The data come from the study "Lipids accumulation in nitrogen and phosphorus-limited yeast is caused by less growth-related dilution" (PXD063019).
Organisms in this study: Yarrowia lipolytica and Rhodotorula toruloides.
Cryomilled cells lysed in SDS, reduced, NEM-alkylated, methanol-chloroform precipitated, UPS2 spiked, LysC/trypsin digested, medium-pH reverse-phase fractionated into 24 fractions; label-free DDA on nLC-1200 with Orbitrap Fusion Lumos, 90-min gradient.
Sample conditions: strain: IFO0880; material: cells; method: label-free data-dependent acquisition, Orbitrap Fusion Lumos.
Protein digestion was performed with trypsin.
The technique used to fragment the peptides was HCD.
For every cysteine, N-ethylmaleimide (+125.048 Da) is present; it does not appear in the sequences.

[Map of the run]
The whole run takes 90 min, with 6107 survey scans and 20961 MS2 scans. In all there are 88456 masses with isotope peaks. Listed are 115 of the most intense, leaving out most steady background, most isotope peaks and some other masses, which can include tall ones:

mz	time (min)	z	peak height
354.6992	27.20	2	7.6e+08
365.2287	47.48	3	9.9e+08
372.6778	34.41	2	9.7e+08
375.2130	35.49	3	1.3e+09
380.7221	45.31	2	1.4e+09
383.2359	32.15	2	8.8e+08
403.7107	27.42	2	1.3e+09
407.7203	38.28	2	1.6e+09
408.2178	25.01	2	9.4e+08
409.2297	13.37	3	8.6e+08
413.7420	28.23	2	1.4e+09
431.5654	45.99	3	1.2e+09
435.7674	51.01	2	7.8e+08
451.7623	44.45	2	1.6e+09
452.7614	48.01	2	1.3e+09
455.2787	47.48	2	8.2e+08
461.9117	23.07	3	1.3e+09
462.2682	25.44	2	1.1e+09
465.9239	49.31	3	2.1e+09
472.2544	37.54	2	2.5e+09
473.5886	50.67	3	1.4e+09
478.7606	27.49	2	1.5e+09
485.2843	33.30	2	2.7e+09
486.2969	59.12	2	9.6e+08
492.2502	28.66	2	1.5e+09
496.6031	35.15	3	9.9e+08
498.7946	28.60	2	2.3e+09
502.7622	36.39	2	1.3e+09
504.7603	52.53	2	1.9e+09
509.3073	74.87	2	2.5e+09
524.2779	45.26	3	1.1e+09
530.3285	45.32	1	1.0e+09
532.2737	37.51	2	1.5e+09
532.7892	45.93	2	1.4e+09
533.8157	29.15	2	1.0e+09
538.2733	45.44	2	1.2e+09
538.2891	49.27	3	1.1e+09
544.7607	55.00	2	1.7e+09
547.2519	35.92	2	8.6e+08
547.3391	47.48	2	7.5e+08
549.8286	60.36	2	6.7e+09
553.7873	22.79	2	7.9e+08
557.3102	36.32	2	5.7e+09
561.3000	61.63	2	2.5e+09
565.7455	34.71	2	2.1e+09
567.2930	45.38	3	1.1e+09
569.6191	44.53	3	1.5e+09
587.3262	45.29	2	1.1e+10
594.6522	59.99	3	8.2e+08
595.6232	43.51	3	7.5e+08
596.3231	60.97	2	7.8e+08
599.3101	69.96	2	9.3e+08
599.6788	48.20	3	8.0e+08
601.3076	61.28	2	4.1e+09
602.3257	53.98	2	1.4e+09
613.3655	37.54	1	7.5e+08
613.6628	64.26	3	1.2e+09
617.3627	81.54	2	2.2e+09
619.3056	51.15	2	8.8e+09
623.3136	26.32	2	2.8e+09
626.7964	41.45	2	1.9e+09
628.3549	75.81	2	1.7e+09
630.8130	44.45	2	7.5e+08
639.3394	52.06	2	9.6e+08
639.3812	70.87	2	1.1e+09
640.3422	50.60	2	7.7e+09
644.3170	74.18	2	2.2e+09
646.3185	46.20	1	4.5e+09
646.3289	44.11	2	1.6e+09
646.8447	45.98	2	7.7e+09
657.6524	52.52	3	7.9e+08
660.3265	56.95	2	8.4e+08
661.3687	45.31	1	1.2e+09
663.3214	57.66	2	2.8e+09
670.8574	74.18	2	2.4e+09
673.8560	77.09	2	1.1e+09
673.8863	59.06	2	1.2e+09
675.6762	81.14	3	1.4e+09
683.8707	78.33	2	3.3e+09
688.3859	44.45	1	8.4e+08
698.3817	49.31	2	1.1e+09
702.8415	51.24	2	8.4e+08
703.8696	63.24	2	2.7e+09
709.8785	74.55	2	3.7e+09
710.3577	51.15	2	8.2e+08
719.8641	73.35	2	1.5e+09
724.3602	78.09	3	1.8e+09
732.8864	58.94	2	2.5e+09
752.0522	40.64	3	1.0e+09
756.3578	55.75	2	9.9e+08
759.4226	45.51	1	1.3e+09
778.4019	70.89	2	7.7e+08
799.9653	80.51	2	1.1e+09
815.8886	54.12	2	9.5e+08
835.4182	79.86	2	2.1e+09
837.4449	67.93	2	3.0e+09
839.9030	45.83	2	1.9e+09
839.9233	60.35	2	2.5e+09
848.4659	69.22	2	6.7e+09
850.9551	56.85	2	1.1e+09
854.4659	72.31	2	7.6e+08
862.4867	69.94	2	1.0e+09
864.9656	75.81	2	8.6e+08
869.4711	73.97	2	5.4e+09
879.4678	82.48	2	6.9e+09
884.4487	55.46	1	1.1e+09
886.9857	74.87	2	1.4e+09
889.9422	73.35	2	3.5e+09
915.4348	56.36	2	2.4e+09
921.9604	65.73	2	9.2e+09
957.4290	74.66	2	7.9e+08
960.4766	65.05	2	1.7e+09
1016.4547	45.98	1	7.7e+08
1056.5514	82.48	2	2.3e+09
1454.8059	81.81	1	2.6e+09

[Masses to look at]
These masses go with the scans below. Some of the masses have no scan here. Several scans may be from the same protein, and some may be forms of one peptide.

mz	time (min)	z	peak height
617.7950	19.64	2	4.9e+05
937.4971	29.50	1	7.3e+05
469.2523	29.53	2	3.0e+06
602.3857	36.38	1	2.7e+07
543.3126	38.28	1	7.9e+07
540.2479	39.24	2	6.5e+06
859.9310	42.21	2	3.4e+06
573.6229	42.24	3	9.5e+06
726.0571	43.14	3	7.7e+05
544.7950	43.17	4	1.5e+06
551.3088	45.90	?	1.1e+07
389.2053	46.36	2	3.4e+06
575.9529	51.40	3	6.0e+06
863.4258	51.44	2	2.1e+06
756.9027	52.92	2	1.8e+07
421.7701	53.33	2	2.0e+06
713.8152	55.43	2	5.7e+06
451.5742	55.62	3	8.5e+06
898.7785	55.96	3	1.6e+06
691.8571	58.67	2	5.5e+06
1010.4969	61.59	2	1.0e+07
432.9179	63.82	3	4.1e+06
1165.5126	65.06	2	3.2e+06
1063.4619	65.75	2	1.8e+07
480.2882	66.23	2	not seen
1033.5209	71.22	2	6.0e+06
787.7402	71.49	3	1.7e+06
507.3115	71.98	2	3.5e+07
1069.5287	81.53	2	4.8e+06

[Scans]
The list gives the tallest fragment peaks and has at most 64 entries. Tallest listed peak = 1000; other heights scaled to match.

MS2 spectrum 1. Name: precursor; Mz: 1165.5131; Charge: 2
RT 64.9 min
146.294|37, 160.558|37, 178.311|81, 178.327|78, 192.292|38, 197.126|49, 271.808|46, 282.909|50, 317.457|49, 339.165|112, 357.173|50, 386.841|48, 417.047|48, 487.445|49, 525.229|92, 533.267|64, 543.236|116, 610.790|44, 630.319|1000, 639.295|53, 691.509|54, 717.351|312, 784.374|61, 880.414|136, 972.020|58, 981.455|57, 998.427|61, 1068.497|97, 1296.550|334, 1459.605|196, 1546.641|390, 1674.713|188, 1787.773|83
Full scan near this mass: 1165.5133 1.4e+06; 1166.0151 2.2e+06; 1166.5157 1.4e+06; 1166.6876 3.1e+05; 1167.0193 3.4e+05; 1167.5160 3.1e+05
Peak identities:
533.267  y5
630.319  y6 +P
717.351  y7 +S
880.414  y8 +Y
981.455  y9 +T
1068.497  y10 +S
1296.550  y11 +C
1459.605  y12 +Y
1546.641  y13 +S
1674.713  y14 +Q
1787.773  y15 +L
357.173  b3 +ELN
543.236  b5 +AD
784.374  b7 +LQ
339.165  b3-H2O
525.229  b5-H2O
639.295  b6-NH3
Possible peptides:
#1 ELNADLQSYCSTYSPPSSSR [0.99]

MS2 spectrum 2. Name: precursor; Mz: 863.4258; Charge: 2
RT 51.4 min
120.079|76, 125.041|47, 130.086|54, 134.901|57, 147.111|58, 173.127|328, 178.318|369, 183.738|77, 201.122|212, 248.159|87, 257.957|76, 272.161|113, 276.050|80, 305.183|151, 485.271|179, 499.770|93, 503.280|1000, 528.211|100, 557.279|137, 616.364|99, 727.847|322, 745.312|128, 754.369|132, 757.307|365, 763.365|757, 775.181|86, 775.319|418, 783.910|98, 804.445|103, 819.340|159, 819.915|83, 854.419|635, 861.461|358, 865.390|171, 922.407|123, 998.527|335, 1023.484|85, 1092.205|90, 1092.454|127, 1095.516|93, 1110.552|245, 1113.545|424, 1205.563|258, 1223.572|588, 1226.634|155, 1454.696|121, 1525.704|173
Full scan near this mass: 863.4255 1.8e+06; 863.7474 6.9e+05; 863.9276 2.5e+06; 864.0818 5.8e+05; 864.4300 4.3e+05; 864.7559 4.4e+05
Peak identities:
147.111  y1 +K
248.159  y2 +T
305.183  y3 +G
503.280  y5 +PT
616.364  y6 +L
804.445  y8 +ST
861.461  y9 +G
998.527  y10 +H
499.770  y10++
1113.545  y11 +D
557.279  y11++
1226.634  y12 +L
1454.696  y13 +C
727.847  y13++
1525.704  y14 +A
763.365  y14++
819.915  y15++ +I
201.122  b2 +SI
272.161  b3 +A
865.390  b7
922.407  b8 +G
1223.572  b11 +STL
130.086  y1-NH3
485.271  y5-H2O
754.369  y14-H2O++
1205.563  b11-H2O
173.127  a2
854.419  parent-H2O++
528.211  int. ACLD
Possible peptides:
#1 SIACLDHGSTLPTGTK [0.99]

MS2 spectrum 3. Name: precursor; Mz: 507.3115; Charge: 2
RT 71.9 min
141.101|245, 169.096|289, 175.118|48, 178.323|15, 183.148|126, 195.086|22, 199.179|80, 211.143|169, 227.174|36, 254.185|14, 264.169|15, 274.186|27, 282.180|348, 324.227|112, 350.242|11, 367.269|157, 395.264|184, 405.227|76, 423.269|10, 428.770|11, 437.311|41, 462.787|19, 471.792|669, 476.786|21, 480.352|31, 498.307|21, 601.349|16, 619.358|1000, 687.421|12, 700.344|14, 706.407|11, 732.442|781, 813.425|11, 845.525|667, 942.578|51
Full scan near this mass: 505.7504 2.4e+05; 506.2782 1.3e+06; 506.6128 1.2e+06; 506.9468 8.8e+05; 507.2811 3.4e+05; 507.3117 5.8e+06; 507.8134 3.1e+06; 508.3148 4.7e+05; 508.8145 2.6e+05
Peak identities:
175.118  y1 +R
274.186  y2 +V
405.227  y3 +M
619.358  y5 +LT
732.442  y6 +I
845.525  y7 +L
423.269  y7++
942.578  y8 +P
471.792  y8++
169.096  b2 +AP
282.180  b3 +L
395.264  b4 +I
601.349  y5-H2O
462.787  y8-H2O++
264.169  b3-H2O
141.101  a2
254.185  a3
367.269  a4
498.307  parent-H2O++
183.148  int. PL-CO
199.179  int. LI-CO
211.143  int. PL
227.174  int. LI
324.227  int. PLI
437.311  int. PLIL
Possible peptides:
#1 APLILTMVR [0.99]

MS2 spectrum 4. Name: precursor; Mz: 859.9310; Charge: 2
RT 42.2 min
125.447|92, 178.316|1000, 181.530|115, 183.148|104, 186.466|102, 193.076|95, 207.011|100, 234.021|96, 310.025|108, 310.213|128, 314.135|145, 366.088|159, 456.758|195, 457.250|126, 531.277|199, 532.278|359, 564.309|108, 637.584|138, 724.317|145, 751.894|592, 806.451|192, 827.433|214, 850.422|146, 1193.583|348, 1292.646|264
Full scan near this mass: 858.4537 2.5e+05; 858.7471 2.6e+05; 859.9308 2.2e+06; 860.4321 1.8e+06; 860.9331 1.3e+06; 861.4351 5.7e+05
Peak identities:
806.451  y8
1193.583  y11 +EEE
1292.646  y12 +V
751.894  y14++ +PI
314.135  b3 +SEP
310.213  int. PIV
Possible peptides:
#1 SEPIVEEEPLGAHPSK [0.90]

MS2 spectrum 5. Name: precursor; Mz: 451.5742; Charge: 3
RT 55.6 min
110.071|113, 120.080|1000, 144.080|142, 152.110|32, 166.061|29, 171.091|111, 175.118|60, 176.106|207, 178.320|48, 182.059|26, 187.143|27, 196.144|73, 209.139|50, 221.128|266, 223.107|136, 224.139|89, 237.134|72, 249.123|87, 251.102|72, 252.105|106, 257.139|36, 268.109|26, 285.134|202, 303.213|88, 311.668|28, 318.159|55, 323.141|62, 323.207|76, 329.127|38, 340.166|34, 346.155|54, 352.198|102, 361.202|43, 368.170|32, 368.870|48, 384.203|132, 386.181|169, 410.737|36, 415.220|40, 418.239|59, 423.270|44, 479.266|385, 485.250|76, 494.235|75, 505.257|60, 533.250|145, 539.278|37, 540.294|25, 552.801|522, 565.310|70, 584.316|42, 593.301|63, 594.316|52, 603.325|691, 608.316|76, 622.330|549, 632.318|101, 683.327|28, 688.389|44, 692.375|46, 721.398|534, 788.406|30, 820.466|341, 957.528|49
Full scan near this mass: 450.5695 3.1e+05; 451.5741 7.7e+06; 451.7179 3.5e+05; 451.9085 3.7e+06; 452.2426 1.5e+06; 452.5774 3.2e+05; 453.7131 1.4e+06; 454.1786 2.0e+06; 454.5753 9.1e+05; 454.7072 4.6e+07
Peak identities:
303.213  y2 +RK
152.110  y2++
418.239  y3 +D
565.310  y4 +F
622.330  y5 +G
311.668  y5++
721.398  y6 +V
361.202  y6++
820.466  y7 +V
410.737  y7++
957.528  y8 +H
479.266  y8++
552.801  y9++ +F
368.870  y9+++
603.325  y10++ +T
249.123  b2 +FT
533.250  b4 +FH
632.318  b5 +V
788.406  b7 +VG
352.198  y6-H2O++
594.316  y10-H2O++
221.128  a2
505.257  a4
209.139  int. HV-CO
237.134  int. HV
257.139  int. FH-CO
285.134  int. FH
368.170  int. TFH-H2O
384.203  int. FHV
386.181  int. TFH
485.250  int. TFHV
110.071  Imm-H
120.080  Imm-F
Possible peptides:
#1 FTFHVVGFDRK [0.99]

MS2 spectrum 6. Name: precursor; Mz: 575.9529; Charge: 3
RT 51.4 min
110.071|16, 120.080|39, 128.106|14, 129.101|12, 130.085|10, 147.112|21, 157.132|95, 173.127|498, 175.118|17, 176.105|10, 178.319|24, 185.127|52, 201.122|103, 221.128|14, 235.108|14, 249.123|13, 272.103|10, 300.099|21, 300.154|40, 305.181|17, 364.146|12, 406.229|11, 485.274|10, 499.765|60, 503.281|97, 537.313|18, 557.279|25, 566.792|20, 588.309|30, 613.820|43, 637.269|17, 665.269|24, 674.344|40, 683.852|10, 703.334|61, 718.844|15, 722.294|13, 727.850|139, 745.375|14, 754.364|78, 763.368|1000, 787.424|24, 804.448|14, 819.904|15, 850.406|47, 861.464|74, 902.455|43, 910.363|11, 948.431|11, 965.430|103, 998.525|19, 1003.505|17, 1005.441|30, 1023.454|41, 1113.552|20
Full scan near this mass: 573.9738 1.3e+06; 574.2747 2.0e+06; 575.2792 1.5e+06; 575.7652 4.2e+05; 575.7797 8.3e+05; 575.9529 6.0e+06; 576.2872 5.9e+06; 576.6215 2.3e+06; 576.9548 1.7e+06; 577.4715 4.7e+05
Same neutral mass as scan 2, at another charge and at about the same time. The peaks in common include scan 2's y9, y10, y10++, y11, y11++, y13++, y14++ and y15++.
Peak identities:
147.112  y1 +K
305.181  y3 +GT
406.229  y4 +T
503.281  y5 +P
804.448  y8 +STL
861.464  y9 +G
998.525  y10 +H
499.765  y10++
1113.552  y11 +D
557.279  y11++
613.820  y12++ +L
727.850  y13++ +C
763.368  y14++ +A
819.904  y15++ +I
201.122  b2 +SI
129.101  y1-H2O
130.085  y1-NH3
485.274  y5-H2O
787.424  y8-NH3
718.844  y13-H2O++
754.364  y14-H2O++
173.127  a2
157.132  int. IA-CO
185.127  int. IA
272.103  int. AC-CO
300.099  int. AC
110.071  Imm-H
Possible peptides:
#1 SIACLDHGSTLPTGTK [0.98]

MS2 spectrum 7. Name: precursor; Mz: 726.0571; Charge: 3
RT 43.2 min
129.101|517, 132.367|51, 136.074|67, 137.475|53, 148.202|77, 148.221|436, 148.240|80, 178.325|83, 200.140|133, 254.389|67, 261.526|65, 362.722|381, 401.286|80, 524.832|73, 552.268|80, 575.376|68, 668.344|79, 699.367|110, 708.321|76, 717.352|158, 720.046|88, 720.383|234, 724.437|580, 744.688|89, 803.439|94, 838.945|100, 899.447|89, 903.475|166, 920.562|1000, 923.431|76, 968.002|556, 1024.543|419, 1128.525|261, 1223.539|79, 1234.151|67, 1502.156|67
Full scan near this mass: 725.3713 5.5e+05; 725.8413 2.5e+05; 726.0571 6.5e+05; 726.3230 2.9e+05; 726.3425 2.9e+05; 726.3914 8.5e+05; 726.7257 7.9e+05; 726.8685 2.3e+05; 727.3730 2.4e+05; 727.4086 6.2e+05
Peak identities:
401.286  y3 +IIR
724.437  y6 +PPE
362.722  y6++
920.562  y8 +PV
524.832  y9++ +K
803.439  y14++
838.945  y15++ +A
903.475  y16++ +E
968.002  y17++ +E
1024.543  y18++ +I
699.367  b6
899.447  b8 +AE
1128.525  b10 +ND
668.344  b12-H2O++
720.046  parent-H2O+++
720.383  parent-NH3+++
Possible peptides:
#1 KIEEAQAENDKPVPPEIIR [0.99]

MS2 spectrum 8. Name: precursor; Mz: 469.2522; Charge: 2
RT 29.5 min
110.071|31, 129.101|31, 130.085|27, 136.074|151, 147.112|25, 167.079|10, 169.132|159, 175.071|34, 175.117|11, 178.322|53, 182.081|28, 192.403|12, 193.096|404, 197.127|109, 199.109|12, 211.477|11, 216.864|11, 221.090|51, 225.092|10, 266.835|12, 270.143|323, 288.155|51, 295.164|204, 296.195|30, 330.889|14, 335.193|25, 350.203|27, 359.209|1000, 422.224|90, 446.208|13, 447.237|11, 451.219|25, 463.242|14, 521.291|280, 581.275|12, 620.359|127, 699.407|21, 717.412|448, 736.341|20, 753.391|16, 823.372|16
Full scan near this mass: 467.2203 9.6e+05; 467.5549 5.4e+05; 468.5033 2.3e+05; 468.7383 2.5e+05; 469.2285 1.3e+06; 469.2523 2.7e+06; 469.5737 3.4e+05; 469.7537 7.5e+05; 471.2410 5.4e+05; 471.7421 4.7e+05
Peak identities:
147.112  y1 +K
335.193  y3 +TS
422.224  y4 +S
521.291  y5 +V
620.359  y6 +V
717.412  y7 +P
359.209  y7++
221.090  b2 +GY
129.101  y1-H2O
130.085  y1-NH3
699.407  y7-H2O
350.203  y7-H2O++
193.096  a2
169.132  int. PV-CO
197.127  int. PV
270.143  int. VST-H2O
288.155  int. VST
296.195  int. PVV
136.074  Imm-Y
Possible peptides:
#1 GYPVVSTSK [0.99]

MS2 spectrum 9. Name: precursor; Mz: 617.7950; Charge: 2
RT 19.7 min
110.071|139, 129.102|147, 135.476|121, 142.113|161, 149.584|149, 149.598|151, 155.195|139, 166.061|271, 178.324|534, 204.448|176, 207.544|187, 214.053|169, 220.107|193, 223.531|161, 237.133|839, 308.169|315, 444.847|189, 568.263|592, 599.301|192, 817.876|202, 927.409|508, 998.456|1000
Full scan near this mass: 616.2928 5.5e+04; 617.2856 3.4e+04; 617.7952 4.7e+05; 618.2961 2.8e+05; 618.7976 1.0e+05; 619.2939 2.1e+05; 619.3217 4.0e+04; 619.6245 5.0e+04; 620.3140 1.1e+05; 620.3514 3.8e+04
Peak identities:
927.409  y9
998.456  y10 +A
568.263  y11++ +H
237.133  b2 +VH
308.169  b3 +A
129.102  y1-H2O
110.071  Imm-H
Possible peptides:
#1 VHAYYGGGPGEK [0.90]

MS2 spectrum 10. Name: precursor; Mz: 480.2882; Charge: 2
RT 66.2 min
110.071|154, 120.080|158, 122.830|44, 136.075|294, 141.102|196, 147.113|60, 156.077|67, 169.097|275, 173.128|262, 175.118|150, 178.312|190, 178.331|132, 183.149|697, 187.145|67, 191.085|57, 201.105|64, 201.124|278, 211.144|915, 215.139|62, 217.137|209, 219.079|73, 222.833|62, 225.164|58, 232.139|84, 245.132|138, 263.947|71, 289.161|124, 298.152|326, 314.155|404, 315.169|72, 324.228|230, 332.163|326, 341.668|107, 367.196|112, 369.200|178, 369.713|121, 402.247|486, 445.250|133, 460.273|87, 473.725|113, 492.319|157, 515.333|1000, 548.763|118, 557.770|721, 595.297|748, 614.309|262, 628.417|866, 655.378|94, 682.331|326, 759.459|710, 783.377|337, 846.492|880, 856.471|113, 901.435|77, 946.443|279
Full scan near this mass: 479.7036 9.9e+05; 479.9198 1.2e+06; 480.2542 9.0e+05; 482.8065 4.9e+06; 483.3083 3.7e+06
Peak identities:
175.118  y1 +R
289.161  y2 +N
402.247  y3 +L
515.333  y4 +I
628.417  y5 +L
759.459  y6 +M
846.492  y7 +S
201.124  b2 +LS
332.163  b3 +M
445.250  b4 +L
314.155  b3-H2O
173.128  a2
Possible peptides:
#1 LSMLILNR [0.99]

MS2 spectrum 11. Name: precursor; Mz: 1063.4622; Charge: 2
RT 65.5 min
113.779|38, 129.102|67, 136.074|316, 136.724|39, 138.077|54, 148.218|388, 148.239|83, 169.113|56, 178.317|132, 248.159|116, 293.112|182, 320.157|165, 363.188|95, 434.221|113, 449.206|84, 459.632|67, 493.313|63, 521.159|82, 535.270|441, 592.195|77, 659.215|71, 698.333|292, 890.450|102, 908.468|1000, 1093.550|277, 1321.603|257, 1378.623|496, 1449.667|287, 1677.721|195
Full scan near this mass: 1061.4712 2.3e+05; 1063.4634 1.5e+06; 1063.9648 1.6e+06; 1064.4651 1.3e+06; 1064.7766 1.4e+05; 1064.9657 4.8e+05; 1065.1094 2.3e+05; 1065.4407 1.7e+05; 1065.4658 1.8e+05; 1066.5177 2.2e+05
Peak identities:
248.159  y2 +TK
363.188  y3 +D
434.221  y4 +A
535.270  y5 +T
698.333  y6 +Y
908.468  y8 +PL
1093.550  y10 +GQ
1321.603  y11 +C
1378.623  y12 +G
1449.667  y13 +A
1677.721  y14 +C
320.157  b3 +GVY
449.206  b4 +E
890.450  y8-H2O
129.102  a2
293.112  int. YE
136.074  Imm-Y
Possible peptides:
#1 GVYECAGCGQPLYTADTK [0.99]

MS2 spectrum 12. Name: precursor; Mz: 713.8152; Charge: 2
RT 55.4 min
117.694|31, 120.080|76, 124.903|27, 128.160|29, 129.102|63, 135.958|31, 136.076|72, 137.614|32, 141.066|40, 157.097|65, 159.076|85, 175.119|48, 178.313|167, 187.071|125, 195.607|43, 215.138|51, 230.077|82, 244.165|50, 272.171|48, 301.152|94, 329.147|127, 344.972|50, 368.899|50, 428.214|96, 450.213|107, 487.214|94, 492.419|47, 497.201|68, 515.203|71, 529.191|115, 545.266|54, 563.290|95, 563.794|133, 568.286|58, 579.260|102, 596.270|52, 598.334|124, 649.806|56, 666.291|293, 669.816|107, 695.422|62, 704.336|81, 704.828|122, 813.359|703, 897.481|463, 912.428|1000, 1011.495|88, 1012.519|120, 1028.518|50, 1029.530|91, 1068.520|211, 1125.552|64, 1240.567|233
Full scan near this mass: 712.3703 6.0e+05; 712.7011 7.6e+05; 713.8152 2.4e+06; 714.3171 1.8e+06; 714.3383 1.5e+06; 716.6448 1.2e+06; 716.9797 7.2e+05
Peak identities:
175.119  y1 +R
450.213  y4 +MSG
579.260  y5 +E
666.291  y6 +S
813.359  y7 +F
912.428  y8 +V
1011.495  y9 +V
1068.520  y10 +G
1125.552  y11 +G
1240.567  y12 +D
187.071  b2 +GE
515.203  b6
497.201  b6-H2O
596.270  b7-H2O
159.076  a2
487.214  a6
129.102  int. GV-CO
157.097  int. GV
230.077  int. DGG
329.147  int. DGGV
120.080  Imm-F
Possible peptides:
#1 GEDGGVVFSEMSGR [0.99]

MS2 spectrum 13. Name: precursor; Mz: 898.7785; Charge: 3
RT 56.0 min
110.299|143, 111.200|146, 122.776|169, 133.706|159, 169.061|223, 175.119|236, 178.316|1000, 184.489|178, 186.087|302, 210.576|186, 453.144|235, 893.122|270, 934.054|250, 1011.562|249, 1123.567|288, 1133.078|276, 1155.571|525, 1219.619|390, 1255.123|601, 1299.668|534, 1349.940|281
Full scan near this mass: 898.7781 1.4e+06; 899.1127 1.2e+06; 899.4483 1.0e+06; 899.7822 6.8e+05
Peak identities:
175.119  y1 +R
1011.562  y9
1299.668  y13
1155.571  y22++
1219.619  y24++ +GA
1255.123  y25++ +A
186.087  b2 +GQ
169.061  b2-NH3
893.122  parent-NH3+++
Possible peptides:
#1 GQAGASM[Oxidation]QDLVAHLSSGGPTQSVPQVR [0.60]
#2 anything else [0.40]

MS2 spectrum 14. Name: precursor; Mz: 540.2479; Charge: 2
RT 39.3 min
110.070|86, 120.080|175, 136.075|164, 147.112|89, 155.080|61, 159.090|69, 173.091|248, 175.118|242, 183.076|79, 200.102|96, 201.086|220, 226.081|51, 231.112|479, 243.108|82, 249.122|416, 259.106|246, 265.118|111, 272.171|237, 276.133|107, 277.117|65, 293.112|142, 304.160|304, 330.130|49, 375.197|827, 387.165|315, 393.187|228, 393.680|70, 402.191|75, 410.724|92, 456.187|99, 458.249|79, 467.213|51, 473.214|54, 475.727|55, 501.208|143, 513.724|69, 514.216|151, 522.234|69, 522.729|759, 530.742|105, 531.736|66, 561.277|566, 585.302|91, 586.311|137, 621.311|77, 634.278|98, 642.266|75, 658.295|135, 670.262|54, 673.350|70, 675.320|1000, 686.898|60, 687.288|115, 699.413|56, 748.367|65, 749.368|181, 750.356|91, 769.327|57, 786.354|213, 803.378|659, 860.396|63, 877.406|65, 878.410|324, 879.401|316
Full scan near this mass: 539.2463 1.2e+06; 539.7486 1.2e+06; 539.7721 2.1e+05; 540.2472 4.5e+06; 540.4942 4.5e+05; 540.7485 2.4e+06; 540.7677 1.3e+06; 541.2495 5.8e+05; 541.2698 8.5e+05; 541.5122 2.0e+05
Peak identities:
175.118  y1 +R
304.160  y2 +E
375.197  y3 +A
561.277  y4 +W
675.320  y5 +N
803.378  y6 +Q
402.191  y6++
475.727  y7++ +F
277.117  b2 +EF
658.295  y5-NH3
786.354  y6-NH3
393.187  y6-H2O++
393.680  y6-NH3++
467.213  y7-NH3++
259.106  b2-H2O
387.165  b3-H2O
501.208  b4-H2O
687.288  b5-H2O
249.122  a2
531.736  parent-NH3++
173.091  int. AE-CO
183.076  int. AE-H2O
201.086  int. AE
243.108  int. QN
276.133  int. FQ
120.080  Imm-F
159.090  Imm-W
Possible peptides:
#1 EFQNWAER [0.99]

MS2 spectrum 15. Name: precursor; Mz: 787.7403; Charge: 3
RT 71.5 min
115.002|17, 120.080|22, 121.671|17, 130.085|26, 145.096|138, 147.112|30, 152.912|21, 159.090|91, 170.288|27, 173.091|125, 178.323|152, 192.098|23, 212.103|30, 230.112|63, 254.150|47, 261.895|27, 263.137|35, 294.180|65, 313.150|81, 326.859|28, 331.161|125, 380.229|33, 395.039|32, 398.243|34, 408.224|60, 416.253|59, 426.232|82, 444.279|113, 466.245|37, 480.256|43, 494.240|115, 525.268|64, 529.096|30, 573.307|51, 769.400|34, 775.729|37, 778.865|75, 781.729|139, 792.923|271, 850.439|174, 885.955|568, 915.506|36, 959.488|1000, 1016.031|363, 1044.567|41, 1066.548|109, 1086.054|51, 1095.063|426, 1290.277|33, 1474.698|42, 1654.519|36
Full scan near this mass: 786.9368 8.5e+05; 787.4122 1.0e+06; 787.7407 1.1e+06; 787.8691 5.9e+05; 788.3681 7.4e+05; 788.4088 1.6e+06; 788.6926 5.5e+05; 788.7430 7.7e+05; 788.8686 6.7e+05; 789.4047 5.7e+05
Peak identities:
147.112  y1 +K
444.279  y4 +PSL
915.506  y9
1044.567  y10 +E
792.923  y15++
850.439  y16++ +D
885.955  y17++ +A
1016.031  y19++ +LF
1066.548  y20++ +T
1095.063  y21++ +G
173.091  b2 +TA
230.112  b3 +G
331.161  b4 +T
959.488  b19++
130.085  y1-NH3
1086.054  y21-H2O++
212.103  b3-H2O
313.150  b4-H2O
426.232  b5-H2O
573.307  b6-H2O
145.096  a2
781.729  parent-H2O+++
120.080  Imm-F
Possible peptides:
#1 TAGTLFADGRPMVEGEATLPSLK [0.90]

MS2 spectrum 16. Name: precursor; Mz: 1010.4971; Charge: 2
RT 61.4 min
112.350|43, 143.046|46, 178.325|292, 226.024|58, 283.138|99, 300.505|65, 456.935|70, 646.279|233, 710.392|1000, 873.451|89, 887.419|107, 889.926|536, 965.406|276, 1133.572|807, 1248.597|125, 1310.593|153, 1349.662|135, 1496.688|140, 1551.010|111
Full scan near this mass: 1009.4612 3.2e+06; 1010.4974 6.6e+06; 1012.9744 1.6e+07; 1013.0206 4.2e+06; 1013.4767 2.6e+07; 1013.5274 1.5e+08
Peak identities:
710.392  y8
873.451  y9 +Y
1133.572  y11 +PY
1248.597  y12 +D
1349.662  y13 +T
1496.688  y14 +F
889.926  y17++ +PGQ
887.419  b9
1310.593  b12 +PYY
283.138  int. PGQ
646.279  int. PGQFTD
Possible peptides:
#1 LGAPGQFTDPYYPPGGGVAR [0.90]

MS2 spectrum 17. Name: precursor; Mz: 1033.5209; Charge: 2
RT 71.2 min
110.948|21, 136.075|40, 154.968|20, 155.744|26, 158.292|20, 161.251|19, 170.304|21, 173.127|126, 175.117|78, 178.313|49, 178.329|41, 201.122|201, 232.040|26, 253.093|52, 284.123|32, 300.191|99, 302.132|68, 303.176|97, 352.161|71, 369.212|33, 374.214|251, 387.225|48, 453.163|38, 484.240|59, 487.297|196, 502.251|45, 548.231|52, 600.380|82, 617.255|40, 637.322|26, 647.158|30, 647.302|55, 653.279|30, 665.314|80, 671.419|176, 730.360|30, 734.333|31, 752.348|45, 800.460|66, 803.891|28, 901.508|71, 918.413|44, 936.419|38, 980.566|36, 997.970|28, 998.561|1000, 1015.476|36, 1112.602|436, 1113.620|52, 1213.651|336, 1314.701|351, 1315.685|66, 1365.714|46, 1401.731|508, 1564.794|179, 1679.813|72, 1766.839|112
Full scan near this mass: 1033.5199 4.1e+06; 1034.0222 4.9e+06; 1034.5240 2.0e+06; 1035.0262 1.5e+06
Peak identities:
175.117  y1 +R
303.176  y2 +Q
374.214  y3 +A
487.297  y4 +L
600.380  y5 +L
671.419  y6 +A
800.460  y7 +E
901.508  y8 +T
998.561  y9 +P
1112.602  y10 +N
1213.651  y11 +T
1314.701  y12 +T
1401.731  y13 +S
1564.794  y14 +Y
1679.813  y15 +D
1766.839  y16 +S
201.122  b2 +SL
300.191  b3 +V
387.225  b4 +S
502.251  b5 +D
665.314  b6 +Y
752.348  b7 +S
369.212  b4-H2O
484.240  b5-H2O
647.302  b6-H2O
734.333  b7-H2O
936.419  b9-H2O
173.127  a2
637.322  a6
284.123  int. VSD-H2O
302.132  int. VSD
453.163  int. SDYS
136.075  Imm-Y
Possible peptides:
#1 SLVSDYSTTNPTEALLAQR [0.99]

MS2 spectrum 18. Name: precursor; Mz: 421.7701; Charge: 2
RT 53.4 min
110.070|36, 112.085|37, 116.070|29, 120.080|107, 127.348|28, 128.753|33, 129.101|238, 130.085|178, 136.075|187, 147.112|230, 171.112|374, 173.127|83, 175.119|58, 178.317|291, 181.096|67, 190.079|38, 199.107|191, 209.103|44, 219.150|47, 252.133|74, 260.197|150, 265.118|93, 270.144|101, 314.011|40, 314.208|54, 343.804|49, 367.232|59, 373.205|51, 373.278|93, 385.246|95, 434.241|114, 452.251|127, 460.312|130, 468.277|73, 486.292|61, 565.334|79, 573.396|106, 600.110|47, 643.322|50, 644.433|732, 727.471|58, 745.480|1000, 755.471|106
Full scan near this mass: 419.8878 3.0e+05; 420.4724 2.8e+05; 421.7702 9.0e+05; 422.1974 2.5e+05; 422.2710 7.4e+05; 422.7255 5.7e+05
Peak identities:
147.112  y1 +K
260.197  y2 +L
373.278  y3 +L
460.312  y4 +S
573.396  y5 +I
644.433  y6 +A
745.480  y7 +T
199.107  b2 +PT
270.144  b3 +A
129.101  y1-H2O
130.085  y1-NH3
314.208  y6-NH3++
727.471  y7-H2O
181.096  b2-H2O
252.133  b3-H2O
452.251  b5-H2O
565.334  b6-H2O
171.112  a2
373.205  int. TAIS
385.246  int. AISL
Possible peptides:
#1 PTAISLLK [0.90]

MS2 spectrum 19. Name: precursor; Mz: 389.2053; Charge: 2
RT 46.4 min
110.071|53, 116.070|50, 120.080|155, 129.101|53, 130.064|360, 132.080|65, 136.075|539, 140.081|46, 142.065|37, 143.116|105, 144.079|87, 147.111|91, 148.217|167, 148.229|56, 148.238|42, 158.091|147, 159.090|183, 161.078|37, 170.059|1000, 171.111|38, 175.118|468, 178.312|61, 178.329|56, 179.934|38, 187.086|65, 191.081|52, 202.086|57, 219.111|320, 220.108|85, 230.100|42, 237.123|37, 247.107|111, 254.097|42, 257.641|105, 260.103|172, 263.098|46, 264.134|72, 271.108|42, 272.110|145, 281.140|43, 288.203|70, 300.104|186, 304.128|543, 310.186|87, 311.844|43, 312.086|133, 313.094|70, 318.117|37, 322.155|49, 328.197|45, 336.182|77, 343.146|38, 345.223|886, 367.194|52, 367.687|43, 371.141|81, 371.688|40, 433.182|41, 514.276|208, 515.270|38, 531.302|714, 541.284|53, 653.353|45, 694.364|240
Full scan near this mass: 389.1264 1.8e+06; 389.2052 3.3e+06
Peak identities: no assignments
Possible peptides: no reliable match

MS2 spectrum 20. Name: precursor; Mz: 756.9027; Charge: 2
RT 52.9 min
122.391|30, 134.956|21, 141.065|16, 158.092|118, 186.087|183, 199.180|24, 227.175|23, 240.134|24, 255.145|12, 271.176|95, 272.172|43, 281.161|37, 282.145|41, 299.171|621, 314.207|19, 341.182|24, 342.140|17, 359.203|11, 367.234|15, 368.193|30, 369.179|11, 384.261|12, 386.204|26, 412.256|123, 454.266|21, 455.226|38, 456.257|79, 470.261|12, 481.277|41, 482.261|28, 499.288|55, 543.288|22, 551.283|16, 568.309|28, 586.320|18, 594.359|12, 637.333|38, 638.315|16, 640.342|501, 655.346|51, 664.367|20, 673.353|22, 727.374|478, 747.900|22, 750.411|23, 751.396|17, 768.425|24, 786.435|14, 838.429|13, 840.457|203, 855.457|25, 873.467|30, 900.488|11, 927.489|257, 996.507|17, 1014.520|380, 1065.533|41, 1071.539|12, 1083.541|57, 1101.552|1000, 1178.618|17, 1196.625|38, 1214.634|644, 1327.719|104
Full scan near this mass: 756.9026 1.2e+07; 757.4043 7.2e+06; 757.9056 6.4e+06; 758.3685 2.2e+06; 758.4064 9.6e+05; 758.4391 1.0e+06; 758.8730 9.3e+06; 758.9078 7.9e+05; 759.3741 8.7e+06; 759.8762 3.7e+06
Peak identities:
272.172  y2 +PR
359.203  y3 +S
456.257  y4 +P
543.288  y5 +S
640.342  y6 +P
727.374  y7 +S
840.457  y8 +L
927.489  y9 +S
1014.520  y10 +S
1101.552  y11 +S
551.283  y11++
1214.634  y12 +L
1327.719  y13 +L
664.367  y13++
186.087  b2 +NA
299.171  b3 +L
412.256  b4 +L
499.288  b5 +S
586.320  b6 +S
673.353  b7 +S
786.435  b8 +L
873.467  b9 +S
255.145  y2-NH3
996.507  y10-H2O
1083.541  y11-H2O
1196.625  y12-H2O
281.161  b3-H2O
282.145  b3-NH3
481.277  b5-H2O
482.261  b5-NH3
568.309  b6-H2O
655.346  b7-H2O
768.425  b8-H2O
855.457  b9-H2O
158.092  a2
271.176  a3
384.261  a4
747.900  parent-H2O++
199.180  int. LL-CO
227.175  int. LL
314.207  int. LLS
369.179  int. SPSP
Possible peptides:
#1 NALLSSSLSPSPSPR [0.99]

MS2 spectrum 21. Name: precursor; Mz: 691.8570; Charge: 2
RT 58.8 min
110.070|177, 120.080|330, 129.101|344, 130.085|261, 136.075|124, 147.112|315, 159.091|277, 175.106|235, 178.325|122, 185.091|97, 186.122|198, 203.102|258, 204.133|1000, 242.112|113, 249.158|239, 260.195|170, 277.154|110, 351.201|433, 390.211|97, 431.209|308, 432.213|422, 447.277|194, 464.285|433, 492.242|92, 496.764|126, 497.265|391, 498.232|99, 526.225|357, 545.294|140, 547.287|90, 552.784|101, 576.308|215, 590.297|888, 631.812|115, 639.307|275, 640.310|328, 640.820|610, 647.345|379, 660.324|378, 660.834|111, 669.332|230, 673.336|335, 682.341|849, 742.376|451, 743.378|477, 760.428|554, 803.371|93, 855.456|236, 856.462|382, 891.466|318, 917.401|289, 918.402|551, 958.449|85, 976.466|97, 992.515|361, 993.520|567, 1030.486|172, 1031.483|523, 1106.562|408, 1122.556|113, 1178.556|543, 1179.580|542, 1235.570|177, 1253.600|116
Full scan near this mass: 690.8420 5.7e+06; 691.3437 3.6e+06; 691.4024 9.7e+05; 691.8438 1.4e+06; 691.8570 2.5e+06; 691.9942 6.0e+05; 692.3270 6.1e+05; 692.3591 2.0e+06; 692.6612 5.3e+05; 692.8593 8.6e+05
Peak identities:
390.211  y3 +SQR
576.308  y5 +SV
647.345  y6 +A
760.428  y7 +L
891.466  y8 +M
992.515  y9 +T
496.764  y9++
1106.562  y10 +N
277.154  b2 +YL
492.242  b4 +NT
976.466  b9-NH3
249.158  a2
136.075  Imm-Y
Possible peptides:
#1 YLNTMLASVSQR [0.99]

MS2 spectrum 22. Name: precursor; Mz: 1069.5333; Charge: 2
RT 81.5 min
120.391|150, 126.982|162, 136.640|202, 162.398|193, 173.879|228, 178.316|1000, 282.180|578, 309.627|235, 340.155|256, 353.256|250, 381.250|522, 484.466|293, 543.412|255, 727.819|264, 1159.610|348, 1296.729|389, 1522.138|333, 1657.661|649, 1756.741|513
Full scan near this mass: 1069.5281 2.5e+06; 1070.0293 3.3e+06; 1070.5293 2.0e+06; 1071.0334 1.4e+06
Peak identities: no assignments
Possible peptides: no confident match

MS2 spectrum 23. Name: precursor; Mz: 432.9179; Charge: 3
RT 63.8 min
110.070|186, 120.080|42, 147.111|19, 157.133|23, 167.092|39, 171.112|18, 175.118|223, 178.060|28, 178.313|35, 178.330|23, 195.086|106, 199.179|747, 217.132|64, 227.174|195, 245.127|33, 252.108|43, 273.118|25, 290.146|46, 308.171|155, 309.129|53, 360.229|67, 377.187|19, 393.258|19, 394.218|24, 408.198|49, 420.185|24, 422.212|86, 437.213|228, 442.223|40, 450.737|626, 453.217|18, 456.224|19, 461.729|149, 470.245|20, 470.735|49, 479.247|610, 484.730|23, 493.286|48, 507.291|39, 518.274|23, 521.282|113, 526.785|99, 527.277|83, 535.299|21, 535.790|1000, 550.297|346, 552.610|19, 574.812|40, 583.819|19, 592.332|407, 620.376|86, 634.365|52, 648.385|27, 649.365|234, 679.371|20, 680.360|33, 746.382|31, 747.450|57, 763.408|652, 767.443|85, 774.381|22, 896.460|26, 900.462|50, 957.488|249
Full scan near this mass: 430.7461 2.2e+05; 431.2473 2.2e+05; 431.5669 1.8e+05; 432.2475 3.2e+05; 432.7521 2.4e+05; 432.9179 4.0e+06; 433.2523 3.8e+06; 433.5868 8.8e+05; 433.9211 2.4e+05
Peak identities:
175.118  y1 +R
290.146  y2 +D
437.213  y3 +F
550.297  y4 +L
649.365  y5 +V
763.408  y6 +N
900.462  y7 +H
450.737  y7++
957.488  y8 +G
479.247  y8++
535.790  y9++ +I
592.332  y10++ +L
227.174  b2 +LL
648.385  b6
747.450  b7 +V
273.118  y2-NH3
420.185  y3-NH3
746.382  y6-NH3
442.223  y7-NH3++
470.245  y8-H2O++
470.735  y8-NH3++
526.785  y9-H2O++
527.277  y9-NH3++
583.819  y10-NH3++
199.179  a2
167.092  int. GH-CO
171.112  int. IG
195.086  int. GH
252.108  int. HN
308.171  int. IGH
309.129  int. GHN
360.229  int. VLF
408.198  int. GHNV
422.212  int. IGHN
110.070  Imm-H
120.080  Imm-F
Possible peptides:
#1 LLIGHNVLFDR [0.99]

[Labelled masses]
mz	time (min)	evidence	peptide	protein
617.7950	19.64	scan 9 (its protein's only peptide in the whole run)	VHAYYGGGPGEK	Peptide alpha-N-acetyltransferase (A0A511KMY0) (rests on one peptide)
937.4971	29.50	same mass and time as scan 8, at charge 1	GYPVVSTSK	Mitochondrial DNA polymerase catalytic subunit (A0A0K3CFF8)
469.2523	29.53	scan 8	GYPVVSTSK	Mitochondrial DNA polymerase catalytic subunit (A0A0K3CFF8)
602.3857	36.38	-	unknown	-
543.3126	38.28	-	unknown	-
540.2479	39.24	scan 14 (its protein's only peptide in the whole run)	EFQNWAER	Phospholipase D1 (A0A2T0AAG6) (rests on one peptide)
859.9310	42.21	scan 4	SEPIVEEEPLGAHPSK	[histone H3]-trimethyl-L-lysine(4) demethylase (A0A0K3CE53)
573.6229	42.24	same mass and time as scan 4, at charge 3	SEPIVEEEPLGAHPSK	[histone H3]-trimethyl-L-lysine(4) demethylase (A0A0K3CE53)
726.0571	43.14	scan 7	KIEEAQAENDKPVPPEIIR	BY PROTMAP: gi|472587165|gb|EMS24664.1| zinc metalloprotease [Rhodosporidium toruloides NP11] gi|647394648|emb|CDR35881.1| RHTO0S01e09296g1_1 [Rhodosporidium toruloides] (A0A0K3CA83)
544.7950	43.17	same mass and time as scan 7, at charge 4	KIEEAQAENDKPVPPEIIR	BY PROTMAP: gi|472587165|gb|EMS24664.1| zinc metalloprotease [Rhodosporidium toruloides NP11] gi|647394648|emb|CDR35881.1| RHTO0S01e09296g1_1 [Rhodosporidium toruloides] (A0A0K3CA83)
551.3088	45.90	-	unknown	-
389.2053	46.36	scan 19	unknown	-
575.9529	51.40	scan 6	SIACLDHGSTLPTGTK	[histone H3]-trimethyl-L-lysine(4) demethylase (A0A0K3CE53)
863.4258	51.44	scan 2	SIACLDHGSTLPTGTK	[histone H3]-trimethyl-L-lysine(4) demethylase (A0A0K3CE53)
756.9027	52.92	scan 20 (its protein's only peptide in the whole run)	NALLSSSLSPSPSPR	FGENESH: predicted gene_29.1 protein (A0A0K3CWE4) (rests on one peptide)
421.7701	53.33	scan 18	PTAISLLK	-
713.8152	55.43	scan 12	GEDGGVVFSEMSGR	BY PROTMAP: gi|472587165|gb|EMS24664.1| zinc metalloprotease [Rhodosporidium toruloides NP11] gi|647394648|emb|CDR35881.1| RHTO0S01e09296g1_1 [Rhodosporidium toruloides] (A0A0K3CA83)
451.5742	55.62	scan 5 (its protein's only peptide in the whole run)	FTFHVVGFDRK	SigF-like NTF2-like domain-containing protein (A0A0K3CHU8) (rests on one peptide)
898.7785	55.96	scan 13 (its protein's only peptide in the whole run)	GQAGASM[Oxidation]QDLVAHLSSGGPTQSVPQVR (uncertain)	DASH complex subunit DAM1 (A0A0K3CJ61), if the peptide is right (rests on one peptide)
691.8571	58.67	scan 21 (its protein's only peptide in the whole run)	YLNTMLASVSQR	Snare protein syntaxin 18/UFE1 (A0A0K3CKT9) (rests on one peptide)
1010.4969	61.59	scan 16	LGAPGQFTDPYYPPGGGVAR	Glutamate--cysteine ligase (A0A0K3CD10)
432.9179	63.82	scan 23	LLIGHNVLFDR	Mitochondrial DNA polymerase catalytic subunit (A0A0K3CFF8)
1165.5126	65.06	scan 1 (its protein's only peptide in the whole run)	ELNADLQSYCSTYSPPSSSR	BY PROTMAP: gi|472584014|gb|EMS21630.1| aminocarboxymuconate-semialdehyde decarboxylase [Rhodosporidium toruloides NP11] gi|647400345|emb|CDR45740.1| RHTO0S11e03928g1_1 [Rhodosporidium toruloides] (A0A0K3C812) (rests on one peptide)
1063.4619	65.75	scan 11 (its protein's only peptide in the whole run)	GVYECAGCGQPLYTADTK	Peptide-methionine (R)-S-oxide reductase (A0A0K3C8N3) (rests on one peptide)
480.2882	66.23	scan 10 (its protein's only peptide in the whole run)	LSMLILNR	BY PROTMAP: gi|342321239|gb|EGU13173.1| Proteophosphoglycan ppg4 [Rhodotorula glutinis ATCC 204091] (A0A0K3CQ34) (rests on one peptide)
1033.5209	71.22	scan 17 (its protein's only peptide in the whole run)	SLVSDYSTTNPTEALLAQR	Proteophosphoglycan ppg4 (A0A0K3CP82) (rests on one peptide)
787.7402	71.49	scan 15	TAGTLFADGRPMVEGEATLPSLK	Mitochondrial DNA polymerase catalytic subunit (A0A0K3CFF8)
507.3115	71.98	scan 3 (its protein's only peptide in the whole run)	APLILTMVR	FGENESH: predicted gene_14.129 protein (A0A0K3CNZ9) (rests on one peptide)
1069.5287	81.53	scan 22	unknown	-

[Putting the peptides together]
- Scans 2, 4 and 6: 2 peptides of [histone H3]-trimethyl-L-lysine(4) demethylase (FGENESH: predicted gene_7.265, A0A0K3CE53). These scans cover residues 107-122 and 834-849 of its 1045 residues.
- Scans 7 and 12: 2 peptides of BY PROTMAP: gi|472587165|gb|EMS24664.1| zinc metalloprotease [Rhodosporidium toruloides NP11] gi|647394648|emb|CDR35881.1| RHTO0S01e09296g1_1 [Rhodosporidium toruloides] (FGENESH: predicted gene_2.470, A0A0K3CA83). These scans cover residues 166-179 and 521-539 of its 1066 residues.
- Scans 8, 15 and 23: 3 peptides of Mitochondrial DNA polymerase catalytic subunit (FGENESH: predicted gene_3.248, A0A0K3CFF8). These scans cover residues 336-346, 696-704 and 1390-1412 of its 1522 residues.